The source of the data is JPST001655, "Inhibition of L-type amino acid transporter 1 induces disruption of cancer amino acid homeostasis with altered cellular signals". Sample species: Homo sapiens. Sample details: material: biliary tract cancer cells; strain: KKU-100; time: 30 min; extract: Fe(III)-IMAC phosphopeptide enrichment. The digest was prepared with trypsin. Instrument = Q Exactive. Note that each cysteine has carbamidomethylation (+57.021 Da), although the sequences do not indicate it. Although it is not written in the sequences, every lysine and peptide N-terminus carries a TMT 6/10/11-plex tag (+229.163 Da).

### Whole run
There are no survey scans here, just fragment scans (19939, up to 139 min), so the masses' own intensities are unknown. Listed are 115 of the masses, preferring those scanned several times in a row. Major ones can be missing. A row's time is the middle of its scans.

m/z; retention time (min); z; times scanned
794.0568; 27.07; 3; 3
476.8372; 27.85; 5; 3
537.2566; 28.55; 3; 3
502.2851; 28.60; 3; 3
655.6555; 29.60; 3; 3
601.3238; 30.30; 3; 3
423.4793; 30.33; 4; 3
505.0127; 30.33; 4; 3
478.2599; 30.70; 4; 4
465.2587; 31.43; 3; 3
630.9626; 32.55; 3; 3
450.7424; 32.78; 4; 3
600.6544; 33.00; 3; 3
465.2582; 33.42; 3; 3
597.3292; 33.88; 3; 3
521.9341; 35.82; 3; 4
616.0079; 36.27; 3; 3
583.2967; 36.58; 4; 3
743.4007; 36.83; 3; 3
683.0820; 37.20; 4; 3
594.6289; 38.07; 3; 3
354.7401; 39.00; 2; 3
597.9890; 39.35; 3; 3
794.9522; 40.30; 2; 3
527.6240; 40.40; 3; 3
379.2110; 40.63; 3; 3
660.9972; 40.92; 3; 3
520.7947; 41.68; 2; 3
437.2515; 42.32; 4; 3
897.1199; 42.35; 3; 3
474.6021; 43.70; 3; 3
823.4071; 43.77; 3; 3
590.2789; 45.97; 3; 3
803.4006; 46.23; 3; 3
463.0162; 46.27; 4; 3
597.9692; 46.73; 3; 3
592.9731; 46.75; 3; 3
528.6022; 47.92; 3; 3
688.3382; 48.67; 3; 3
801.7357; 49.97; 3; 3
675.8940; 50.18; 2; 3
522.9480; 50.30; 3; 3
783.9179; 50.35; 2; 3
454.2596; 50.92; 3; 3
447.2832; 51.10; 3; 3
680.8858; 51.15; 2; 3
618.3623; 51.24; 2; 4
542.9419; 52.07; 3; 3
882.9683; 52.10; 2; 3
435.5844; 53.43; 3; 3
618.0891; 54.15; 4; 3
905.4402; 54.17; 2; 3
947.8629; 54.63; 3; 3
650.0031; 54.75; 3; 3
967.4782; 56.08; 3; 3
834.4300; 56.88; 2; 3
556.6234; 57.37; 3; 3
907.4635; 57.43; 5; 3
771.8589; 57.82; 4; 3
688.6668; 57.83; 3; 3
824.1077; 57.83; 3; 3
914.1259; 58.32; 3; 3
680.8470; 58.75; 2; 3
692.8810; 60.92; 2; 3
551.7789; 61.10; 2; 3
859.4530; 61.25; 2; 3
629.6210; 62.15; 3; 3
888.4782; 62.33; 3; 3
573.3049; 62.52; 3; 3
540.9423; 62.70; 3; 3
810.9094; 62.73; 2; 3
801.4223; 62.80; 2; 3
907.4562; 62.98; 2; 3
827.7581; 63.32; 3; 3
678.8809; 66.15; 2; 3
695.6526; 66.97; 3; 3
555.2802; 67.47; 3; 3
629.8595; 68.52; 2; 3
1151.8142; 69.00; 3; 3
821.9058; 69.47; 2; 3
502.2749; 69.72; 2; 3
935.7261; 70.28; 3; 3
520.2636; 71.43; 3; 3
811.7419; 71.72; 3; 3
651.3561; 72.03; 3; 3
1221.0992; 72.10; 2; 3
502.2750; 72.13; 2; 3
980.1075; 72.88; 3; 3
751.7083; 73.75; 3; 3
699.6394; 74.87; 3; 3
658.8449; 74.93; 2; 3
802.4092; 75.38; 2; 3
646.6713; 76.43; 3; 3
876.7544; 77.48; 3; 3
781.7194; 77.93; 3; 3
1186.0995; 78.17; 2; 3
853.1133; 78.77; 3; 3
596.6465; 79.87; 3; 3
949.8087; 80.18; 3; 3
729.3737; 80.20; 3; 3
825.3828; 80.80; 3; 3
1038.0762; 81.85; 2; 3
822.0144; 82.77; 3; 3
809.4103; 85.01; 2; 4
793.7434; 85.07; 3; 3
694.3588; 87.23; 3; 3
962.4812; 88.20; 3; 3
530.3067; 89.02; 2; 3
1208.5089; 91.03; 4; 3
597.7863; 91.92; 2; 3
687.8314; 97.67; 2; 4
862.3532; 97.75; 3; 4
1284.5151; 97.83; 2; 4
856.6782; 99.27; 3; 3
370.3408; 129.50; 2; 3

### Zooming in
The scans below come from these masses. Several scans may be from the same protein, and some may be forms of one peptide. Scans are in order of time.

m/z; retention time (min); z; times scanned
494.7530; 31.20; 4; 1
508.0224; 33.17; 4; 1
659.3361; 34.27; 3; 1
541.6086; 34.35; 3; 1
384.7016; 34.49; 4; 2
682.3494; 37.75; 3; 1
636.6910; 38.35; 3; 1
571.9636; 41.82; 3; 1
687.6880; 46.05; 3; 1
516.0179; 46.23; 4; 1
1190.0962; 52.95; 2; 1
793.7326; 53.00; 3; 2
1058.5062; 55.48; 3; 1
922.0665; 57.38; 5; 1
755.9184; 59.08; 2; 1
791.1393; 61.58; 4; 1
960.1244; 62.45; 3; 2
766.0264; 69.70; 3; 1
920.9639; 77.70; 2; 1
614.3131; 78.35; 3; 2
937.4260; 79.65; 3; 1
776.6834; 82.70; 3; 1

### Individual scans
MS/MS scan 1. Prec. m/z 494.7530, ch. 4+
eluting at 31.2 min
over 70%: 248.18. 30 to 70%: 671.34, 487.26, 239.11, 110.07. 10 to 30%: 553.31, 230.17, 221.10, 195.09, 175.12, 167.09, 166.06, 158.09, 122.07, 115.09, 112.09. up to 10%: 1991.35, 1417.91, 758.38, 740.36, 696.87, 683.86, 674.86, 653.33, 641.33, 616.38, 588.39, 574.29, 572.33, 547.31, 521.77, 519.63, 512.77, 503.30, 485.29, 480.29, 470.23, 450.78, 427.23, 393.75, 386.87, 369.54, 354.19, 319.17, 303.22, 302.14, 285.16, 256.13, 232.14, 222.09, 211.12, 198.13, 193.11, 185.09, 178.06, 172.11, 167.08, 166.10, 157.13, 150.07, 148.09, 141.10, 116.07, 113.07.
Top candidate: T(+79.97)HTTALAGRSPSPASGR [50%]; THTT(+79.97)ALAGRSPSPASGR [25%]; THTTALAGRS(+79.97)PSPASGR [20%]
Same sequence; the site is what is uncertain.
Source protein: Serine/arginine repetitive matrix protein 2 (SRRM2, Q9UQ35)
Fragment ions for the first candidate: 110.07 (imm(H)); 487.26 (y5); 671.34 (y7); 230.17 (tag ion); 175.12 (y1); 112.09 (imm(R-NH3)); 158.09 (y1-NH3); 319.17 (y3); 470.23 (y5-NH3); 302.14 (y3-NH3); 653.33 (b10²⁺); 512.77 (y11-H2O²⁺); 285.16 (int. AGR); 740.36 (y8-H2O); 256.13 (int. SPA); 758.38 (y8); 574.29 (y6); 521.77 (y11²⁺); 232.14 (y2)

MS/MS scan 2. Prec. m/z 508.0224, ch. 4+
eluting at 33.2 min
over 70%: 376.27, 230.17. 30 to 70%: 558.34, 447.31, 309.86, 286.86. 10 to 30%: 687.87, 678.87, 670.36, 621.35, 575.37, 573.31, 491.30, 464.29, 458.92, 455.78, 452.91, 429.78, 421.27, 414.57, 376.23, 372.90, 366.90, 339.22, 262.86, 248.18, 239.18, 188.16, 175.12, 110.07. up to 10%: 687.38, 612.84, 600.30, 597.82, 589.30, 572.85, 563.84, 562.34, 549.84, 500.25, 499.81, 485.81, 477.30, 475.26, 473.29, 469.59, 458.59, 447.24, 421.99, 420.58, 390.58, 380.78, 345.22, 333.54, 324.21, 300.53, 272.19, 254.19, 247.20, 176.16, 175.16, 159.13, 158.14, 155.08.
Top candidate: RKDS(+79.97)AQDDQAK [99%]
Source protein: Protein flightless-1 homolog (FLII, Q13045)
Fragment ions: 376.27 (y1); 230.17 (tag ion); 447.31 (y2); 286.86 (b3³⁺); 558.34 (y3-NH3); 678.87 (b8-H3PO4²⁺); 429.78 (b3²⁺); 621.35 (b7-H3PO4²⁺); 464.29 (b4-H3PO4²⁺); 575.37 (y3); 421.27 (b3-NH3²⁺); 499.81 (b5-H3PO4²⁺); 473.29 (int. KD); 447.24 (b7³⁺); 563.84 (b6-H3PO4²⁺)

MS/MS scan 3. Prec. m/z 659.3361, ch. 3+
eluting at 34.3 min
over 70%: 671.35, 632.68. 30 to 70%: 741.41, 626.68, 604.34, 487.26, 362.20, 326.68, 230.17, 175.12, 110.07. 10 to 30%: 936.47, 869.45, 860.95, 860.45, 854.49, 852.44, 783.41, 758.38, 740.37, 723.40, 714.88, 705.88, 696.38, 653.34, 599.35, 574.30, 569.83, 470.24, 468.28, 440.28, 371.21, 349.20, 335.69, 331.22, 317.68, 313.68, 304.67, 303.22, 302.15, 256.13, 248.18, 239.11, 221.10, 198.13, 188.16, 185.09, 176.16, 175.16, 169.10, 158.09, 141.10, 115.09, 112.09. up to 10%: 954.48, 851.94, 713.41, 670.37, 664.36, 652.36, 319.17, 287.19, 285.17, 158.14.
Top candidate: THTTALAGRS(+79.97)PSPASGR [98%]
Source protein: Serine/arginine repetitive matrix protein 2 (SRRM2, Q9UQ35)
Fragment ions: 671.35 (y7); 230.17 (tag ion); 626.68 (precursor-H3PO4³⁺); 175.12 (y1); 110.07 (imm(H)); 487.26 (y5); 604.34 (b10-H3PO4²⁺); 326.68 (b4-H2O²⁺); 741.41 (b5); 362.20 (b5-H2O²⁺); 468.28 (b2); 371.21 (b5²⁺); 569.83 (b9²⁺); 331.22 (b1); 740.37 (y8-H3PO4); 470.24 (y5-NH3); 158.09 (y1-NH3); 112.09 (imm(R-NH3)); 696.38 (b12-H3PO4²⁺); 239.11 (int. HT); 303.22 (a1); 335.69 (b4²⁺); 854.49 (b6); 723.40 (b5-H2O); 185.09 (int. PS); 302.15 (y3-NH3); 256.13 (int. SPA); 574.30 (y6); 169.10 (int. PA); 221.10 (int. HT-H2O); 705.88 (y15-H3PO4²⁺); 141.10 (int. PA-CO); 440.28 (a2); 285.17 (b3²⁺); 652.36 (b4-H2O); 670.37 (b4); 319.17 (y3); 713.41 (a5)

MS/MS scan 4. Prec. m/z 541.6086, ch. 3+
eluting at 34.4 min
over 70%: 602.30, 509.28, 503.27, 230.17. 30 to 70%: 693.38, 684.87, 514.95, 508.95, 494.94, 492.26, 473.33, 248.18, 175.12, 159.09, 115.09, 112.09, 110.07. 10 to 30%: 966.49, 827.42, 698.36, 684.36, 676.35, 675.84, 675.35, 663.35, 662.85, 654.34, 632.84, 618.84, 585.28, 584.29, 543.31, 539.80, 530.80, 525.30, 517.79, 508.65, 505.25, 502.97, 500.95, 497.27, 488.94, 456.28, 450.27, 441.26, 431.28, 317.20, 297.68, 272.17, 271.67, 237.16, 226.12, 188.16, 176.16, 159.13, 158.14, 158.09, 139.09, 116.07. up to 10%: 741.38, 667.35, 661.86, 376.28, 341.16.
Top candidate: SRS(+79.97)PQRPGWSR [99%]
Source protein: Serine/arginine repetitive matrix protein 2 (SRRM2, Q9UQ35)
Fragment ions: 602.30 (y5); 230.17 (tag ion); 175.12 (y1); 159.09 (imm(W)); 492.26 (y8²⁺); 508.95 (precursor-H3PO4³⁺); 112.09 (imm(R-NH3)); 158.09 (y1-NH3); 237.16 (b2²⁺); 271.67 (b3-H3PO4²⁺); 966.49 (y8-NH3); 585.28 (y5-NH3); 317.20 (b1); 456.28 (b2-NH3); 505.25 (y4); 584.29 (y5-H2O); 341.16 (int. PGW); 741.38 (y6-NH3)

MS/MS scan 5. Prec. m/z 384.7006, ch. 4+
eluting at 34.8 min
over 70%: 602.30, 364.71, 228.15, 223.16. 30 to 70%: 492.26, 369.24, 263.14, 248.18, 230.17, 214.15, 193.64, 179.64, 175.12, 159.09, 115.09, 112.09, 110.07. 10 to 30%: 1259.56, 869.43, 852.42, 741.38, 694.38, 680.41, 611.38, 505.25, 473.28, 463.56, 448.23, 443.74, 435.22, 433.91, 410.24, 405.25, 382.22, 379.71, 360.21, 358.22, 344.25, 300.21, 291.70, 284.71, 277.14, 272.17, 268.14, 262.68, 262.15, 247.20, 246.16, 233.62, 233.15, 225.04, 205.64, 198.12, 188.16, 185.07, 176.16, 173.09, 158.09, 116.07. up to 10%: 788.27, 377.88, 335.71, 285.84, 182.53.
Against scan 4, the neutral mass is about 87.03 Da lighter. Shared peaks include scan 4's y1, y4, y5 and y8²⁺. Shifted by that mass, divided by the ion's charge: that scan's b2²⁺ to 193.64 (b1²⁺ here).
Top candidate: RS(+79.97)PQRPGWSR [99%]
Source protein: Serine/arginine repetitive matrix protein 2 (SRRM2, Q9UQ35)
Fragment ions: 602.30 (y5); 228.15 (b2-H3PO4²⁺); 230.17 (tag ion); 175.12 (y1); 112.09 (imm(R-NH3)); 193.64 (b1²⁺); 159.09 (imm(W)); 492.26 (y8²⁺); 505.25 (y4); 262.15 (y2); 360.21 (precursor-H3PO4⁴⁺); 448.23 (y3); 158.09 (y1-NH3); 443.74 (y7²⁺); 379.71 (y6²⁺); 435.22 (y7-NH3²⁺); 277.14 (b2²⁺); 741.38 (y6-NH3); 869.43 (y7-NH3); 680.41 (b4-H3PO4); 382.22 (int. PQR)

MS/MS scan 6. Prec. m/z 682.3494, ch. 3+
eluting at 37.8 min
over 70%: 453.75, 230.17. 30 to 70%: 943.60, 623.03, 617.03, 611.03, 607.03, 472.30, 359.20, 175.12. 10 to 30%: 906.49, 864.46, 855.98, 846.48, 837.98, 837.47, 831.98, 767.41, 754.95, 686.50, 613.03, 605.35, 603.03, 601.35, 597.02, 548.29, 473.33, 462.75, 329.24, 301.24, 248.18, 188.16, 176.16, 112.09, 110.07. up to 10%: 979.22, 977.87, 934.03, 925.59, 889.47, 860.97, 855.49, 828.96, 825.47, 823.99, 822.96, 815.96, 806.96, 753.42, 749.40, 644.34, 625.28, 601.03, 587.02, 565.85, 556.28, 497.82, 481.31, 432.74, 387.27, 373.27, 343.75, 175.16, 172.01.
Top candidate: VKSST(+79.97)PPRQS(+79.97)PSR [85%]; VKSS(+79.97)TPPRQS(+79.97)PSR [5%]
Same sequence; the site is what is uncertain.
Source protein: Serine/arginine repetitive matrix protein 2 (SRRM2, Q9UQ35)
Fragment ions for the first candidate: 230.17 (tag ion); 453.75 (y8-H3PO4²⁺); 943.60 (b5-H3PO4); 359.20 (y3); 472.30 (b5-H3PO4²⁺); 175.12 (y1); 112.09 (imm(R-NH3)); 906.49 (y8-H3PO4); 686.50 (b2); 329.24 (b1); 301.24 (a1); 343.75 (b2²⁺); 387.27 (b3²⁺); 556.28 (y5-H3PO4)

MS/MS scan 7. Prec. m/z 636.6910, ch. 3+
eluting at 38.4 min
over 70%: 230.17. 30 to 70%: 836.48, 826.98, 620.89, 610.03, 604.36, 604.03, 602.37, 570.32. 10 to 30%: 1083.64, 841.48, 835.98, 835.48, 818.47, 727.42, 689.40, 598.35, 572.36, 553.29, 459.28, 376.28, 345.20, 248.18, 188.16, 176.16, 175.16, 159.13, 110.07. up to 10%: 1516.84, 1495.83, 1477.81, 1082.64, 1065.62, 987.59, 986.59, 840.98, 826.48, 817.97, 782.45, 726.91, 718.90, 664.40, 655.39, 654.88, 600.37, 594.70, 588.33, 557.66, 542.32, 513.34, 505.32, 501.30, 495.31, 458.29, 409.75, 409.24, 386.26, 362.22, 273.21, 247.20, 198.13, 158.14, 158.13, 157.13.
Top candidate: DRS(+79.97)PPKSPEK [99%]
Source protein: Serine/arginine repetitive matrix protein 2 (SRRM2, Q9UQ35)
Fragment ions: 230.17 (tag ion); 604.36 (precursor-H3PO4³⁺ 13C); 620.89 (y7²⁺); 570.32 (b3-H3PO4); 604.03 (precursor-H3PO4³⁺); 602.37 (y3); 376.28 (y1); 345.20 (b1); 572.36 (y6²⁺); 689.40 (y4); 501.30 (b2); 655.39 (y8-H3PO4²⁺); 505.32 (y2)

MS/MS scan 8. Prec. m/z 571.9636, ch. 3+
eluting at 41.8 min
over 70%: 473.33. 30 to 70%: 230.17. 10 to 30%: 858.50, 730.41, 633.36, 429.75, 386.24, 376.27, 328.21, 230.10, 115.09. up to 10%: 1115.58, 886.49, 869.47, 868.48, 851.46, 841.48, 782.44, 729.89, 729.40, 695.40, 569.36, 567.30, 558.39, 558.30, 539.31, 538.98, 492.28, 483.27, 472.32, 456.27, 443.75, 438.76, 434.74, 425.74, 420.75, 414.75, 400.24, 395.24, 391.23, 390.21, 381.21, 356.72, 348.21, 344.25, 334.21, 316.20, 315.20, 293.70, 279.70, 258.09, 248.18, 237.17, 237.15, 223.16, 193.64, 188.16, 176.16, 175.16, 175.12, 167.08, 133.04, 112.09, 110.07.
Top candidate: RSLS(+79.97)GSSPCPK [99%]
Source protein: Serine/arginine repetitive matrix protein 2 (SRRM2, Q9UQ35)
Fragment ions: 473.33 (y2); 230.17 (tag ion); 376.27 (y1); 328.21 (b4-H3PO4²⁺); 633.36 (y3); 230.10 (int. PC-CO); 730.41 (y4); 237.15 (b2²⁺); 258.09 (int. PC); 356.72 (b5-H3PO4²⁺); 443.75 (b7-H3PO4²⁺); 539.31 (precursor-H3PO4³⁺); 886.49 (b7-H3PO4); 237.17 (y2²⁺); 456.27 (b2-NH3); 400.24 (b6-H3PO4²⁺); 193.64 (b1²⁺); 133.04 (imm(C(cam))); 112.09 (imm(R-NH3)); 492.28 (b8-H3PO4²⁺); 569.36 (b3-NH3); 293.70 (b3²⁺); 558.39 (a3)

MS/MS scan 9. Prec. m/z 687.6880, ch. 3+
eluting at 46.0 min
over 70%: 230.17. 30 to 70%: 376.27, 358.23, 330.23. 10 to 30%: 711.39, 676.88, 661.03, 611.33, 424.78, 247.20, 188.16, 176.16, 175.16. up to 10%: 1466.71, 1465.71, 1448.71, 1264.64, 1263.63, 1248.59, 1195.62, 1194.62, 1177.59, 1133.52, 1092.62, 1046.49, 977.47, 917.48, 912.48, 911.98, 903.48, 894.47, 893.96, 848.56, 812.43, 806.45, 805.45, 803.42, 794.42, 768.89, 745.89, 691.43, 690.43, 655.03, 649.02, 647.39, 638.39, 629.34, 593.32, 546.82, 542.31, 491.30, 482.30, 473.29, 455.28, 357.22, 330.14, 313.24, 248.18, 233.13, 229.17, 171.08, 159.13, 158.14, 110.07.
Top candidate: QPSS(+79.97)PYEDKDK [99%]
Source protein: Serine/arginine repetitive matrix protein 2 (SRRM2, Q9UQ35)
Fragment ions: 230.17 (tag ion); 358.23 (b1); 330.23 (a1); 376.27 (y1); 611.33 (b4-H3PO4); 424.78 (y3²⁺); 676.88 (y7²⁺); 711.39 (y8-H3PO4²⁺); 655.03 (precursor-H3PO4³⁺); 491.30 (y2); 803.42 (y10-H3PO4²⁺); 542.31 (b3); 482.30 (y4²⁺); 473.29 (y2-H2O); 546.82 (y5²⁺); 848.56 (y3); 455.28 (b2); 977.47 (int. PYEDKD); 1092.62 (y5)

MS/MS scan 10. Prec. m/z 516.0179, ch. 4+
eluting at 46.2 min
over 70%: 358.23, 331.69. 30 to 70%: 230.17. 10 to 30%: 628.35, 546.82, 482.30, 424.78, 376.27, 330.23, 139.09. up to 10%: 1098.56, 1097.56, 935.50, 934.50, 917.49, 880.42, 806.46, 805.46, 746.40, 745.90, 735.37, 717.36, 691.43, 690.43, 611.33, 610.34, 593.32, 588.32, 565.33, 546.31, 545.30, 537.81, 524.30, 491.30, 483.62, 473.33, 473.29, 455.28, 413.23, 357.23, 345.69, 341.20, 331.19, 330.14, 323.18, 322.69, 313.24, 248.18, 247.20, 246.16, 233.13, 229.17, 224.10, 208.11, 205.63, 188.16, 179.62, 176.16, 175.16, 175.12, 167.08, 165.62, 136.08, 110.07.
The same neutral mass as scan 9, at another charge and at about the same time. Recurring here: that scan's b1, b2, y1, y2, y3²⁺, y4²⁺ and y5²⁺.
Top candidate: QPSS(+79.97)PYEDKDK [60%]; QPS(+79.97)SPYEDKDK [40%]
Same sequence; the site is what is uncertain.
Source protein: Serine/arginine repetitive matrix protein 2 (SRRM2, Q9UQ35)
Fragment ions for the first candidate: 358.23 (b1); 230.17 (tag ion); 376.27 (y1); 546.82 (y5²⁺); 330.23 (a1); 628.35 (y6²⁺); 482.30 (y4²⁺); 424.78 (y3²⁺); 537.81 (y5-H2O²⁺); 611.33 (b4-H3PO4); 491.30 (y2); 455.28 (b2); 473.29 (y2-H2O); 136.08 (imm(Y)); 717.36 (int. EDKD); 246.16 (y2²⁺); 588.32 (int. DKD); 524.30 (b3-H2O)

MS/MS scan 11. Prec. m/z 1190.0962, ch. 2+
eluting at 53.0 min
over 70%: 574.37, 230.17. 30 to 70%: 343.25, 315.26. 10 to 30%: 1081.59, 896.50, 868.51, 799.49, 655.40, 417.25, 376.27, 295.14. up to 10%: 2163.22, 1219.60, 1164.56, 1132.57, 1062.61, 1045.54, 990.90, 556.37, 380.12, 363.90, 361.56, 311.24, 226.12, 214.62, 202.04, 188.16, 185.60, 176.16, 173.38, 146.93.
Top candidate: LPQSSSSESSPPS(+79.97)PQPTK [99%]
Source protein: Serine/arginine repetitive matrix protein 2 (SRRM2, Q9UQ35)
Fragment ions: 230.17 (tag ion); 574.37 (y3); 343.25 (b1); 315.26 (a1); 799.49 (y5); 376.27 (y1); 868.51 (y6-H3PO4); 655.40 (b4); 1062.61 (y8-H3PO4); 226.12 (int. PQ); 1219.60 (b10); 1132.57 (b9); 1045.54 (b8); 556.37 (y3-H2O)

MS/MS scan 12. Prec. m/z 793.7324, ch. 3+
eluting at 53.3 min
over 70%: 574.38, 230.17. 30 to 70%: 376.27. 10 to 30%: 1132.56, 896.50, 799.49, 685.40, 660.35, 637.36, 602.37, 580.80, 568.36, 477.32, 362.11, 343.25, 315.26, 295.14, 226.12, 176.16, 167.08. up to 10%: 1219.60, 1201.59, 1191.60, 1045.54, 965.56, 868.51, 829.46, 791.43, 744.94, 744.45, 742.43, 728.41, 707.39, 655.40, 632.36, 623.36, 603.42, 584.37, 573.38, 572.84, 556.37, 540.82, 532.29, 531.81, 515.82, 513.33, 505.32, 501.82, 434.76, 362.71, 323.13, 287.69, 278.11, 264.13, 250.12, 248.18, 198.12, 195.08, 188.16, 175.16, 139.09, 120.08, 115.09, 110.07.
The same neutral mass as scan 11, at another charge and at about the same time. Shared peaks include scan 11's b1, b4, b8, b9, b10, y1, y3 and y5.
Top candidate: LPQSSSSESSPPS(+79.97)PQPTK [99%]
Source protein: Serine/arginine repetitive matrix protein 2 (SRRM2, Q9UQ35)
Fragment ions: 574.38 (y3); 230.17 (tag ion); 376.27 (y1); 343.25 (b1); 226.12 (int. PQ); 362.11 (int. PPS(+79.97)); 568.36 (b3); 580.80 (y8²⁺); 799.49 (y5); 315.26 (a1); 1132.56 (b9); 477.32 (y2); 685.40 (y4-NH3); 1201.59 (b10-H2O); 1191.60 (a10); 1045.54 (b8); 531.81 (y8-H3PO4²⁺); 1219.60 (b10); 655.40 (b4); 287.69 (y3²⁺); 198.12 (int. PQ-CO); 434.76 (y6-H3PO4²⁺); 829.46 (b6); 868.51 (y6-H3PO4); 742.43 (b5); 556.37 (y3-H2O); 965.56 (y7-H3PO4)

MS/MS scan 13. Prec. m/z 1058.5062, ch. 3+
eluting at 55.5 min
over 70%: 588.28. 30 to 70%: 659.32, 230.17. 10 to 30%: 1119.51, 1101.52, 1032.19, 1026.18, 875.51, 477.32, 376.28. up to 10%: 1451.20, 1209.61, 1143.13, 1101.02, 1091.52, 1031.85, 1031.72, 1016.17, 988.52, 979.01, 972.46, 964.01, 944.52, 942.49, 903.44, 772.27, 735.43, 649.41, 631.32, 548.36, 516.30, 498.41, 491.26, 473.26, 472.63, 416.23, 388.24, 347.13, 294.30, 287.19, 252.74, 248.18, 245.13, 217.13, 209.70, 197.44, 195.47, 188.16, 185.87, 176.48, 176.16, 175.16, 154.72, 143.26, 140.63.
Top candidate: GEGDAPFSEPGTTSTQRPSS(+79.97)PETATK [85%]
Source protein: Serine/arginine repetitive matrix protein 2 (SRRM2, Q9UQ35)
Fragment ions: 588.28 (b4); 230.17 (tag ion); 659.32 (b5); 875.51 (y6); 1101.52 (b9-H2O); 1119.51 (b9); 376.28 (y1); 477.32 (y2); 388.24 (a2); 649.41 (y4); 416.23 (b2); 903.44 (b7); 944.52 (y7-H3PO4); 1091.52 (a9); 548.36 (y3); 473.26 (b3); 1101.02 (b20-H3PO4²⁺); 979.01 (y17-H3PO4²⁺); 287.19 (b1); 972.46 (b8-H2O); 245.13 (int. PF); 631.32 (a5); 217.13 (int. PF-CO)

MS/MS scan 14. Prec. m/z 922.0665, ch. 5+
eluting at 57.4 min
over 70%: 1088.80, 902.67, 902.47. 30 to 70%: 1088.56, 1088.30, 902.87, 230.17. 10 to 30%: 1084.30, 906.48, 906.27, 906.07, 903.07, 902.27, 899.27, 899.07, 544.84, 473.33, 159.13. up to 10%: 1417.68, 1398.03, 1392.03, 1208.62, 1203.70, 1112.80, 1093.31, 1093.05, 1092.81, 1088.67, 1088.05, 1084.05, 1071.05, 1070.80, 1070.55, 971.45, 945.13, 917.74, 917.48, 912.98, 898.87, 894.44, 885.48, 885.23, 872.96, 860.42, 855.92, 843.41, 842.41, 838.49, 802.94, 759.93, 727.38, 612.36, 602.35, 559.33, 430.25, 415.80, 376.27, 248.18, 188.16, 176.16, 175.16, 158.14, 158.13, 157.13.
Top candidate: no peptide assigned

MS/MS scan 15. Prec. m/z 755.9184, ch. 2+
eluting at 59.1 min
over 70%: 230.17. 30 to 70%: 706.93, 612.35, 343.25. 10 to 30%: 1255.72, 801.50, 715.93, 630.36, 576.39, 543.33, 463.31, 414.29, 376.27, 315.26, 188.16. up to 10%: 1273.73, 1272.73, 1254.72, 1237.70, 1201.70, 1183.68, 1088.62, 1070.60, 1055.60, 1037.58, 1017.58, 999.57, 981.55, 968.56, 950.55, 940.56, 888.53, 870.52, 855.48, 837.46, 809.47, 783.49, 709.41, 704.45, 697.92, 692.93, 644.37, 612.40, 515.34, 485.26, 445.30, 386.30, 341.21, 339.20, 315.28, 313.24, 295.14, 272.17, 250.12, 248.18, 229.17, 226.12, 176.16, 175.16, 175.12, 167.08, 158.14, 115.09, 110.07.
Top candidate: LAES(+79.97)PQLSK [99%]
Source protein: Coiled-coil domain-containing protein 102A (CCDC102A, Q96A19)
Fragment ions: 230.17 (tag ion); 612.35 (b4-H3PO4); 343.25 (b1); 706.93 (precursor-H3PO4²⁺); 801.50 (y5); 315.26 (a1); 543.33 (b3); 414.29 (b2); 463.31 (y2); 376.27 (y1); 576.39 (y3); 870.52 (y6-H3PO4); 999.57 (y7-H3PO4); 515.34 (a3); 837.46 (b6-H3PO4); 1070.60 (y8-H3PO4); 226.12 (int. PQ); 704.45 (y4); 783.49 (y5-H2O); 386.30 (a2); 709.41 (b5-H3PO4); 445.30 (y2-H2O); 1037.58 (b8-H3PO4); 339.20 (int. PQL); 950.55 (b7-H3PO4)

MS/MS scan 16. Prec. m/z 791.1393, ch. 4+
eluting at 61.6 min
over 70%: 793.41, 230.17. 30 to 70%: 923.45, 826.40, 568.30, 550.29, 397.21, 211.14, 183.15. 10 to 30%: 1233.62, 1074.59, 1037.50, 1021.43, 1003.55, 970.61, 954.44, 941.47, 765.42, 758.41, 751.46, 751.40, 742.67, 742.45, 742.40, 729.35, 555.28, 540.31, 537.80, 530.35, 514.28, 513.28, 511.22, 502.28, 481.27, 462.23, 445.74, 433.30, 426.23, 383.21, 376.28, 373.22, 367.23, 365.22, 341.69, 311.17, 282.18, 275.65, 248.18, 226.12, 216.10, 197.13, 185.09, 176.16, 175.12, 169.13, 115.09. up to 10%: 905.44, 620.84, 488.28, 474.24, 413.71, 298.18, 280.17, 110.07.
Top candidate: HGGSPQPLATTPLSQEPVNPPSEAS(+79.97)PTR [98%]
Source protein: Serine/arginine repetitive matrix protein 2 (SRRM2, Q9UQ35)
Fragment ions: 793.41 (b6); 230.17 (tag ion); 568.30 (b4); 923.45 (y9-H3PO4); 397.21 (b6²⁺); 183.15 (int. PL-CO); 826.40 (y8-H3PO4); 211.14 (int. PL); 550.29 (b4-H2O); 373.22 (y3); 169.13 (int. PV-CO); 513.28 (y5-H3PO4); 1233.62 (y12-H3PO4); 311.17 (int. PVN); 765.42 (a6); 226.12 (int. PQ); 367.23 (b1); 481.27 (b3); 445.74 (b7²⁺); 1037.50 (y10-H3PO4); 216.10 (int. SQ); 537.80 (b9²⁺); 197.13 (int. PV); 282.18 (int. PLA); 175.12 (y1); 462.23 (y9-H3PO4²⁺); 729.35 (y7-H3PO4); 502.28 (b8²⁺); 1003.55 (b8); 1021.43 (y9); 1074.59 (b9); 185.09 (int. SP); 540.31 (a4); 555.28 (int. PLSQE); 426.23 (int. PLSQ); 511.22 (y9²⁺); 275.65 (b4-H2O²⁺); 280.17 (int. PLS-H2O); 110.07 (imm(H)); 413.71 (y8-H3PO4²⁺); 298.18 (int. PLS)

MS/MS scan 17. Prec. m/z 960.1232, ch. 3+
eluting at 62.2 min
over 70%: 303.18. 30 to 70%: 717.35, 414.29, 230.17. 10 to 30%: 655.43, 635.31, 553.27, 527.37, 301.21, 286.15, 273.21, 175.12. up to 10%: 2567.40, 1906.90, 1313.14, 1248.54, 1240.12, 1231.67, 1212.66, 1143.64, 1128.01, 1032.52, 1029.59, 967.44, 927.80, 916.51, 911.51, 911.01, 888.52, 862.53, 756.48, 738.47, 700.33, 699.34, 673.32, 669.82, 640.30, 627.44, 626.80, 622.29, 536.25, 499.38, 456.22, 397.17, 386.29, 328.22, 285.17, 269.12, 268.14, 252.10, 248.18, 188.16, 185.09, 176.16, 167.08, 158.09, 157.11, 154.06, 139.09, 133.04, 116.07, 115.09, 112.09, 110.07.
Top candidate: ALIQTCLNSPDS(+79.97)PPRSDPTTDQR [95%]
Source protein: Serum response factor (SRF, P11831)
Fragment ions: 303.18 (y2); 717.35 (y6); 414.29 (b2); 230.17 (tag ion); 301.21 (b1); 527.37 (b3); 175.12 (y1); 553.27 (int. PPRSD); 286.15 (y2-NH3); 273.21 (a1); 635.31 (y11²⁺); 655.43 (b4); 386.29 (a2); 916.51 (b6); 756.48 (b5); 669.82 (y12-H3PO4²⁺); 285.17 (y2-H2O); 1143.64 (b8); 112.09 (imm(R-NH3)); 1032.52 (b17-H3PO4²⁺); 700.33 (y6-NH3); 626.80 (y11-NH3²⁺); 167.08 (int. SP-H2O); 738.47 (b5-H2O); 888.52 (a6); 699.34 (y6-H2O); 133.04 (imm(C(cam))); 1029.59 (b7); 158.09 (y1-NH3); 627.44 (a4); 499.38 (a3); 185.09 (int. SP); 456.22 (int. PRSD); 157.11 (y1-H2O); 1212.66 (b9-H2O)

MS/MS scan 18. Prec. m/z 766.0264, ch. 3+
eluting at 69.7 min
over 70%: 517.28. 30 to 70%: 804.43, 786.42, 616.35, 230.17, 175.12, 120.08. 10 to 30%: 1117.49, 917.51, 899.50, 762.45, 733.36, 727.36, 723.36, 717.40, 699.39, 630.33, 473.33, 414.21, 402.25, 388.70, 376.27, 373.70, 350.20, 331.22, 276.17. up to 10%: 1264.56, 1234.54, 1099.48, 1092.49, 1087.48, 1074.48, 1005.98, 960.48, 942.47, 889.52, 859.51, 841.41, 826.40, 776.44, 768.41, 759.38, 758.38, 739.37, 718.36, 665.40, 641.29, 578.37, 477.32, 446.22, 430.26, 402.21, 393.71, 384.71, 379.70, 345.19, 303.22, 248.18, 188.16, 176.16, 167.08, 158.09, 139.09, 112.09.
Top candidate: TADVTSLFGGEDTSRSS(+79.97)TR [35%]; TADVTSLFGGEDTS(+79.97)RSSTR [25%]; TADVTSLFGGEDT(+79.97)SRSSTR [20%]; TADVTSLFGGEDTSRS(+79.97)STR [15%]
Same sequence; the site is what is uncertain.
Source protein: Phosphatidylinositol 4-phosphate 3-kinase C2 domain-containing subunit alpha (PIK3C2A, O00443)
Fragment ions for the first candidate: 517.28 (b3); 230.17 (tag ion); 120.08 (imm(F)); 786.42 (b6-H2O); 804.43 (b6); 616.35 (b4); 175.12 (y1); 388.70 (y7-H3PO4²⁺); 733.36 (precursor-H3PO4³⁺); 717.40 (b5); 699.39 (b5-H2O); 276.17 (y2); 899.50 (b7-H2O); 917.51 (b7); 331.22 (b1); 402.25 (b2); 776.44 (a6); 112.09 (imm(R-NH3)); 303.22 (a1); 158.09 (y1-NH3); 841.41 (y16-H3PO4²⁺); 641.29 (y12-H3PO4²⁺); 889.52 (a7); 446.22 (y8-H3PO4²⁺)

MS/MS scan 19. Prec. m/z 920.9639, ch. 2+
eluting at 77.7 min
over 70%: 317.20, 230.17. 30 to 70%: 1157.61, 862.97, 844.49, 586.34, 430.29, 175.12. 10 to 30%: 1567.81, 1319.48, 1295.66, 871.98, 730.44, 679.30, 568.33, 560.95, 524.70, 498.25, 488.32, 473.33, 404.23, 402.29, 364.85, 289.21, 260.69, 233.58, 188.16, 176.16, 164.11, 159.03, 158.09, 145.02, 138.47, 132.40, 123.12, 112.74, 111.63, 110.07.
Top candidate: SLSS(+79.97)PTDNLELSLR [95%]
Source protein: ARF GTPase-activating protein GIT1 (GIT1, Q9Y2X7)
Fragment ions: 230.17 (tag ion); 317.20 (b1); 844.49 (y7); 1157.61 (y10); 175.12 (y1); 430.29 (b2); 586.34 (b4-H3PO4); 402.29 (a2); 488.32 (y4); 730.44 (y6); 871.98 (precursor-H3PO4²⁺); 289.21 (a1); 158.09 (y1-NH3)

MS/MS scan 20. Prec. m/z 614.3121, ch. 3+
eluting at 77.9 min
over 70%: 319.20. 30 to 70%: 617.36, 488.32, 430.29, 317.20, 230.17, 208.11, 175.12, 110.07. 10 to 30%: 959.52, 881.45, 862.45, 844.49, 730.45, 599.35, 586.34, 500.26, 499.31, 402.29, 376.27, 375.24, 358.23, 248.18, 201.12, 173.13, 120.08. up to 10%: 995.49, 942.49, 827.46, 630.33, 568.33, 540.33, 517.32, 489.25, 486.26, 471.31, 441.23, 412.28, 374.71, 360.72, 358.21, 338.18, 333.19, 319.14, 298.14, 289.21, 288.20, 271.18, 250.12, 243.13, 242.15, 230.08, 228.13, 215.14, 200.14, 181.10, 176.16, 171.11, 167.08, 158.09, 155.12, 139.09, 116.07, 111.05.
Same neutral mass as scan 19, in a different charge state and at about the same time. Recurring here: scan 19's b1, b2, y1, y4, y6 and y7.
Top candidate: SLSS(+79.97)PTDNLELSLR [95%]
Source protein: ARF GTPase-activating protein GIT1 (GIT1, Q9Y2X7)
Fragment ions: 430.29 (b2); 317.20 (b1); 488.32 (y4); 617.36 (y5); 175.12 (y1); 230.17 (tag ion); 586.34 (b4-H3PO4); 402.29 (a2); 375.24 (y3); 599.35 (y5-H2O); 844.49 (y7); 173.13 (int. LS-CO); 730.45 (y6); 499.31 (b3-H2O); 201.12 (int. LS); 959.52 (y8); 158.09 (y1-NH3); 289.21 (a1); 827.46 (y7-NH3); 412.28 (b2-H2O); 230.08 (int. DN); 358.21 (y3-NH3); 243.13 (int. LE); 200.14 (int. NL-CO); 942.49 (y8-NH3); 271.18 (y2-NH3); 228.13 (int. NL); 215.14 (int. LE-CO); 517.32 (b3); 288.20 (y2)

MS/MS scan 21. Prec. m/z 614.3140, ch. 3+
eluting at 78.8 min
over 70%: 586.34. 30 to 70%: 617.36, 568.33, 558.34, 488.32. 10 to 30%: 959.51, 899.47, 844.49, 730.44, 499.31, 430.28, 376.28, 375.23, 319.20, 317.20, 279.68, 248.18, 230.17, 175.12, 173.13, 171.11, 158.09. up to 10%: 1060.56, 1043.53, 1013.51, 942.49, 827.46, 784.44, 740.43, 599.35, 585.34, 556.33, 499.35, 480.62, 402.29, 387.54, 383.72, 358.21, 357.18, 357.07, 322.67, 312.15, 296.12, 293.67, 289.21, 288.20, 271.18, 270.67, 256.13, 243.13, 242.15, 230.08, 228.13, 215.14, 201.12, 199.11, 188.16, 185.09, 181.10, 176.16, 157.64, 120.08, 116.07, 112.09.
The same precursor as scan 20. A modification may sit on another residue here, which would move the fragments between the two sites. The peaks in common include that scan's y1, y2, y3, y4, y5, y6, y7 and y8.
Top candidate: SLS(+79.97)SPTDNLELSLR [65%]; SLSS(+79.97)PTDNLELSLR [30%]
Same sequence; the site is what is uncertain.
Source protein: ARF GTPase-activating protein GIT1 (GIT1, Q9Y2X7)
Fragment ions for the first candidate: 586.34 (b4-H3PO4); 617.36 (y5); 488.32 (y4); 499.31 (b3-H3PO4); 230.17 (tag ion); 175.12 (y1); 317.20 (b1); 844.49 (y7); 375.23 (y3); 430.28 (b2); 730.44 (y6); 899.47 (b7-H3PO4); 959.51 (y8); 173.13 (int. LS-CO); 158.09 (y1-NH3); 171.11 (int. PT-CO); 599.35 (y5-H2O); 1013.51 (b8-H3PO4); 271.18 (y2-NH3); 402.29 (a2); 358.21 (y3-NH3); 201.12 (int. LS); 827.46 (y7-NH3); 228.13 (int. NL); 243.13 (int. LE); 289.21 (a1); 181.10 (int. PT-H2O); 215.14 (int. LE-CO); 230.08 (int. DN); 942.49 (y8-NH3); 112.09 (imm(R-NH3)); 199.11 (int. PT); 1060.56 (y9); 288.20 (y2); 185.09 (int. SP); 1043.53 (y9-NH3); 784.44 (b6-H3PO4); 357.18 (int. NLE)

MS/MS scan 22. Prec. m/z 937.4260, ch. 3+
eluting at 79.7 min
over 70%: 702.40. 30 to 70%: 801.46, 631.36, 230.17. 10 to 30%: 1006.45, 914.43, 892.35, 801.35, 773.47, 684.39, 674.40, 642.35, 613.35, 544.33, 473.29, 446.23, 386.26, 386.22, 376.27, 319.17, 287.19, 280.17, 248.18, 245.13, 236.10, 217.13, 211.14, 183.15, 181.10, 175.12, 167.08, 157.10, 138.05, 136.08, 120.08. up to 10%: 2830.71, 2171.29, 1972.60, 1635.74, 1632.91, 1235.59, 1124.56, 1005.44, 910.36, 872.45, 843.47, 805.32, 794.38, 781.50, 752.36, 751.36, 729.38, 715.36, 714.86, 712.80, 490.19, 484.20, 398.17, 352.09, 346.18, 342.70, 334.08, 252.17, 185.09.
Top candidate: GVSASAVPFTPSS(+79.97)PLLSCS(+79.97)QEGSR [55%]; GVSASAVPFTPS(+79.97)SPLLSCS(+79.97)QEGSR [15%]; GVSASAVPFTPSS(+79.97)PLLS(+79.97)CSQEGSR [15%]
Same sequence; the site is what is uncertain.
Source protein: ARF GTPase-activating protein GIT1 (GIT1, Q9Y2X7)
Fragment ions for the first candidate: 702.40 (b6); 801.46 (b7); 631.36 (b5); 230.17 (tag ion); 674.40 (a6); 217.13 (int. PF-CO); 892.35 (y8-H3PO4); 684.39 (b6-H2O); 245.13 (int. PF); 175.12 (y1); 773.47 (a7); 613.35 (b5-H2O); 386.26 (b2); 544.33 (b4); 473.29 (b3); 120.08 (imm(F)); 319.17 (y3); 1006.45 (y9-H3PO4 13C); 183.15 (int. PL-CO); 287.19 (b1); 167.08 (int. PS-H2O); 211.14 (int. PL); 157.10 (int. PS-CO); 1005.44 (y9-H3PO4); 185.09 (int. PS); 346.18 (int. PFT); 334.08 (int. PSS(+79.97)-H2O); 352.09 (int. PSS(+79.97)); 805.32 (y7-H3PO4)

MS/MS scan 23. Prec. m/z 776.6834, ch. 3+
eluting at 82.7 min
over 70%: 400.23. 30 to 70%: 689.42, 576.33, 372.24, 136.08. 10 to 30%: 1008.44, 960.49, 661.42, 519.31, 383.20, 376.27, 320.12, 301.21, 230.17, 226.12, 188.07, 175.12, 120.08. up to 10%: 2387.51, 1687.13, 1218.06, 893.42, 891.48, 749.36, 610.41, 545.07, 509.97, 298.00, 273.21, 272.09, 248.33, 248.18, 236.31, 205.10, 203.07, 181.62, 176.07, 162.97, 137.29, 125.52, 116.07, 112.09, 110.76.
Top candidate: AAFGISDS(+79.97)YVDGSSFDPQR [75%]; AAFGISDSY(+79.97)VDGSSFDPQR [20%]
Same sequence; the site is what is uncertain.
Source protein: Serine/arginine repetitive matrix protein 2 (SRRM2, Q9UQ35)
Fragment ions for the first candidate: 400.23 (y3); 576.33 (b4); 136.08 (imm(Y)); 689.42 (b5); 372.24 (b2); 960.49 (b8-H3PO4); 519.31 (b3); 230.17 (tag ion); 175.12 (y1); 661.42 (a5); 1008.44 (y9); 383.20 (y3-NH3); 226.12 (int. PQ); 301.21 (b1); 120.08 (imm(F)); 893.42 (y8); 273.21 (a1); 205.10 (int. FG); 891.48 (b7); 749.36 (y6); 203.07 (int. SD); 112.09 (imm(R-NH3))

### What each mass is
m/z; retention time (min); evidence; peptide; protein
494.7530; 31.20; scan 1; T(+79.97)HTTALAGRSPSPASGR (site uncertain); SRRM2
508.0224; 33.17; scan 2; RKDS(+79.97)AQDDQAK; FLII
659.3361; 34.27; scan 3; THTTALAGRS(+79.97)PSPASGR; SRRM2
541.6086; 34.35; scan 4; SRS(+79.97)PQRPGWSR; SRRM2
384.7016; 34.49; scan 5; RS(+79.97)PQRPGWSR; SRRM2
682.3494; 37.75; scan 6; VKSST(+79.97)PPRQS(+79.97)PSR (site uncertain); SRRM2
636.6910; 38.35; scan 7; DRS(+79.97)PPKSPEK; SRRM2
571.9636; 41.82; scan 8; RSLS(+79.97)GSSPCPK; SRRM2
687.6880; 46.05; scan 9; QPSS(+79.97)PYEDKDK; SRRM2
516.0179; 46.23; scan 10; QPSS(+79.97)PYEDKDK (site uncertain); SRRM2
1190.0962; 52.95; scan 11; LPQSSSSESSPPS(+79.97)PQPTK; SRRM2
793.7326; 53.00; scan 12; LPQSSSSESSPPS(+79.97)PQPTK; SRRM2
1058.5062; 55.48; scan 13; GEGDAPFSEPGTTSTQRPSS(+79.97)PETATK; SRRM2
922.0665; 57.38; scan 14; no label; -
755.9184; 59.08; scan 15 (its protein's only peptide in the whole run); LAES(+79.97)PQLSK; CCDC102A (rests on one peptide)
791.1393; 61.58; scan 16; HGGSPQPLATTPLSQEPVNPPSEAS(+79.97)PTR; SRRM2
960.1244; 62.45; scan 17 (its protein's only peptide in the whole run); ALIQTCLNSPDS(+79.97)PPRSDPTTDQR; SRF (rests on one peptide)
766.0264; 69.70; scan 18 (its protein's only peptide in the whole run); TADVTSLFGGEDTSRSS(+79.97)TR (site uncertain); PIK3C2A (rests on one peptide)
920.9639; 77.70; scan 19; SLSS(+79.97)PTDNLELSLR; GIT1
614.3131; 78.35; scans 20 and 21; SLSS(+79.97)PTDNLELSLR; GIT1
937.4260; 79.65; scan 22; GVSASAVPFTPSS(+79.97)PLLSCS(+79.97)QEGSR (site uncertain); GIT1
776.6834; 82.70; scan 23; AAFGISDS(+79.97)YVDGSSFDPQR (site uncertain); SRRM2

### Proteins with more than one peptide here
- Scans 1, 3, 4, 5, 6, 7, 8, 9, 10, 11, 12, 13, 16 and 23: 11 peptides of Serine/arginine repetitive matrix protein 2 (SRRM2, Q9UQ35). These scans cover residues 137-155, 286-302, 304-340, 374-429, 534-544, 777-787 and 899-911 of its 2752 residues.
- Scans 19, 20, 21 and 22: 2 peptides of ARF GTPase-activating protein GIT1 (GIT1, Q9Y2X7). These scans cover residues 359-372 and 559-582 of its 761 residues.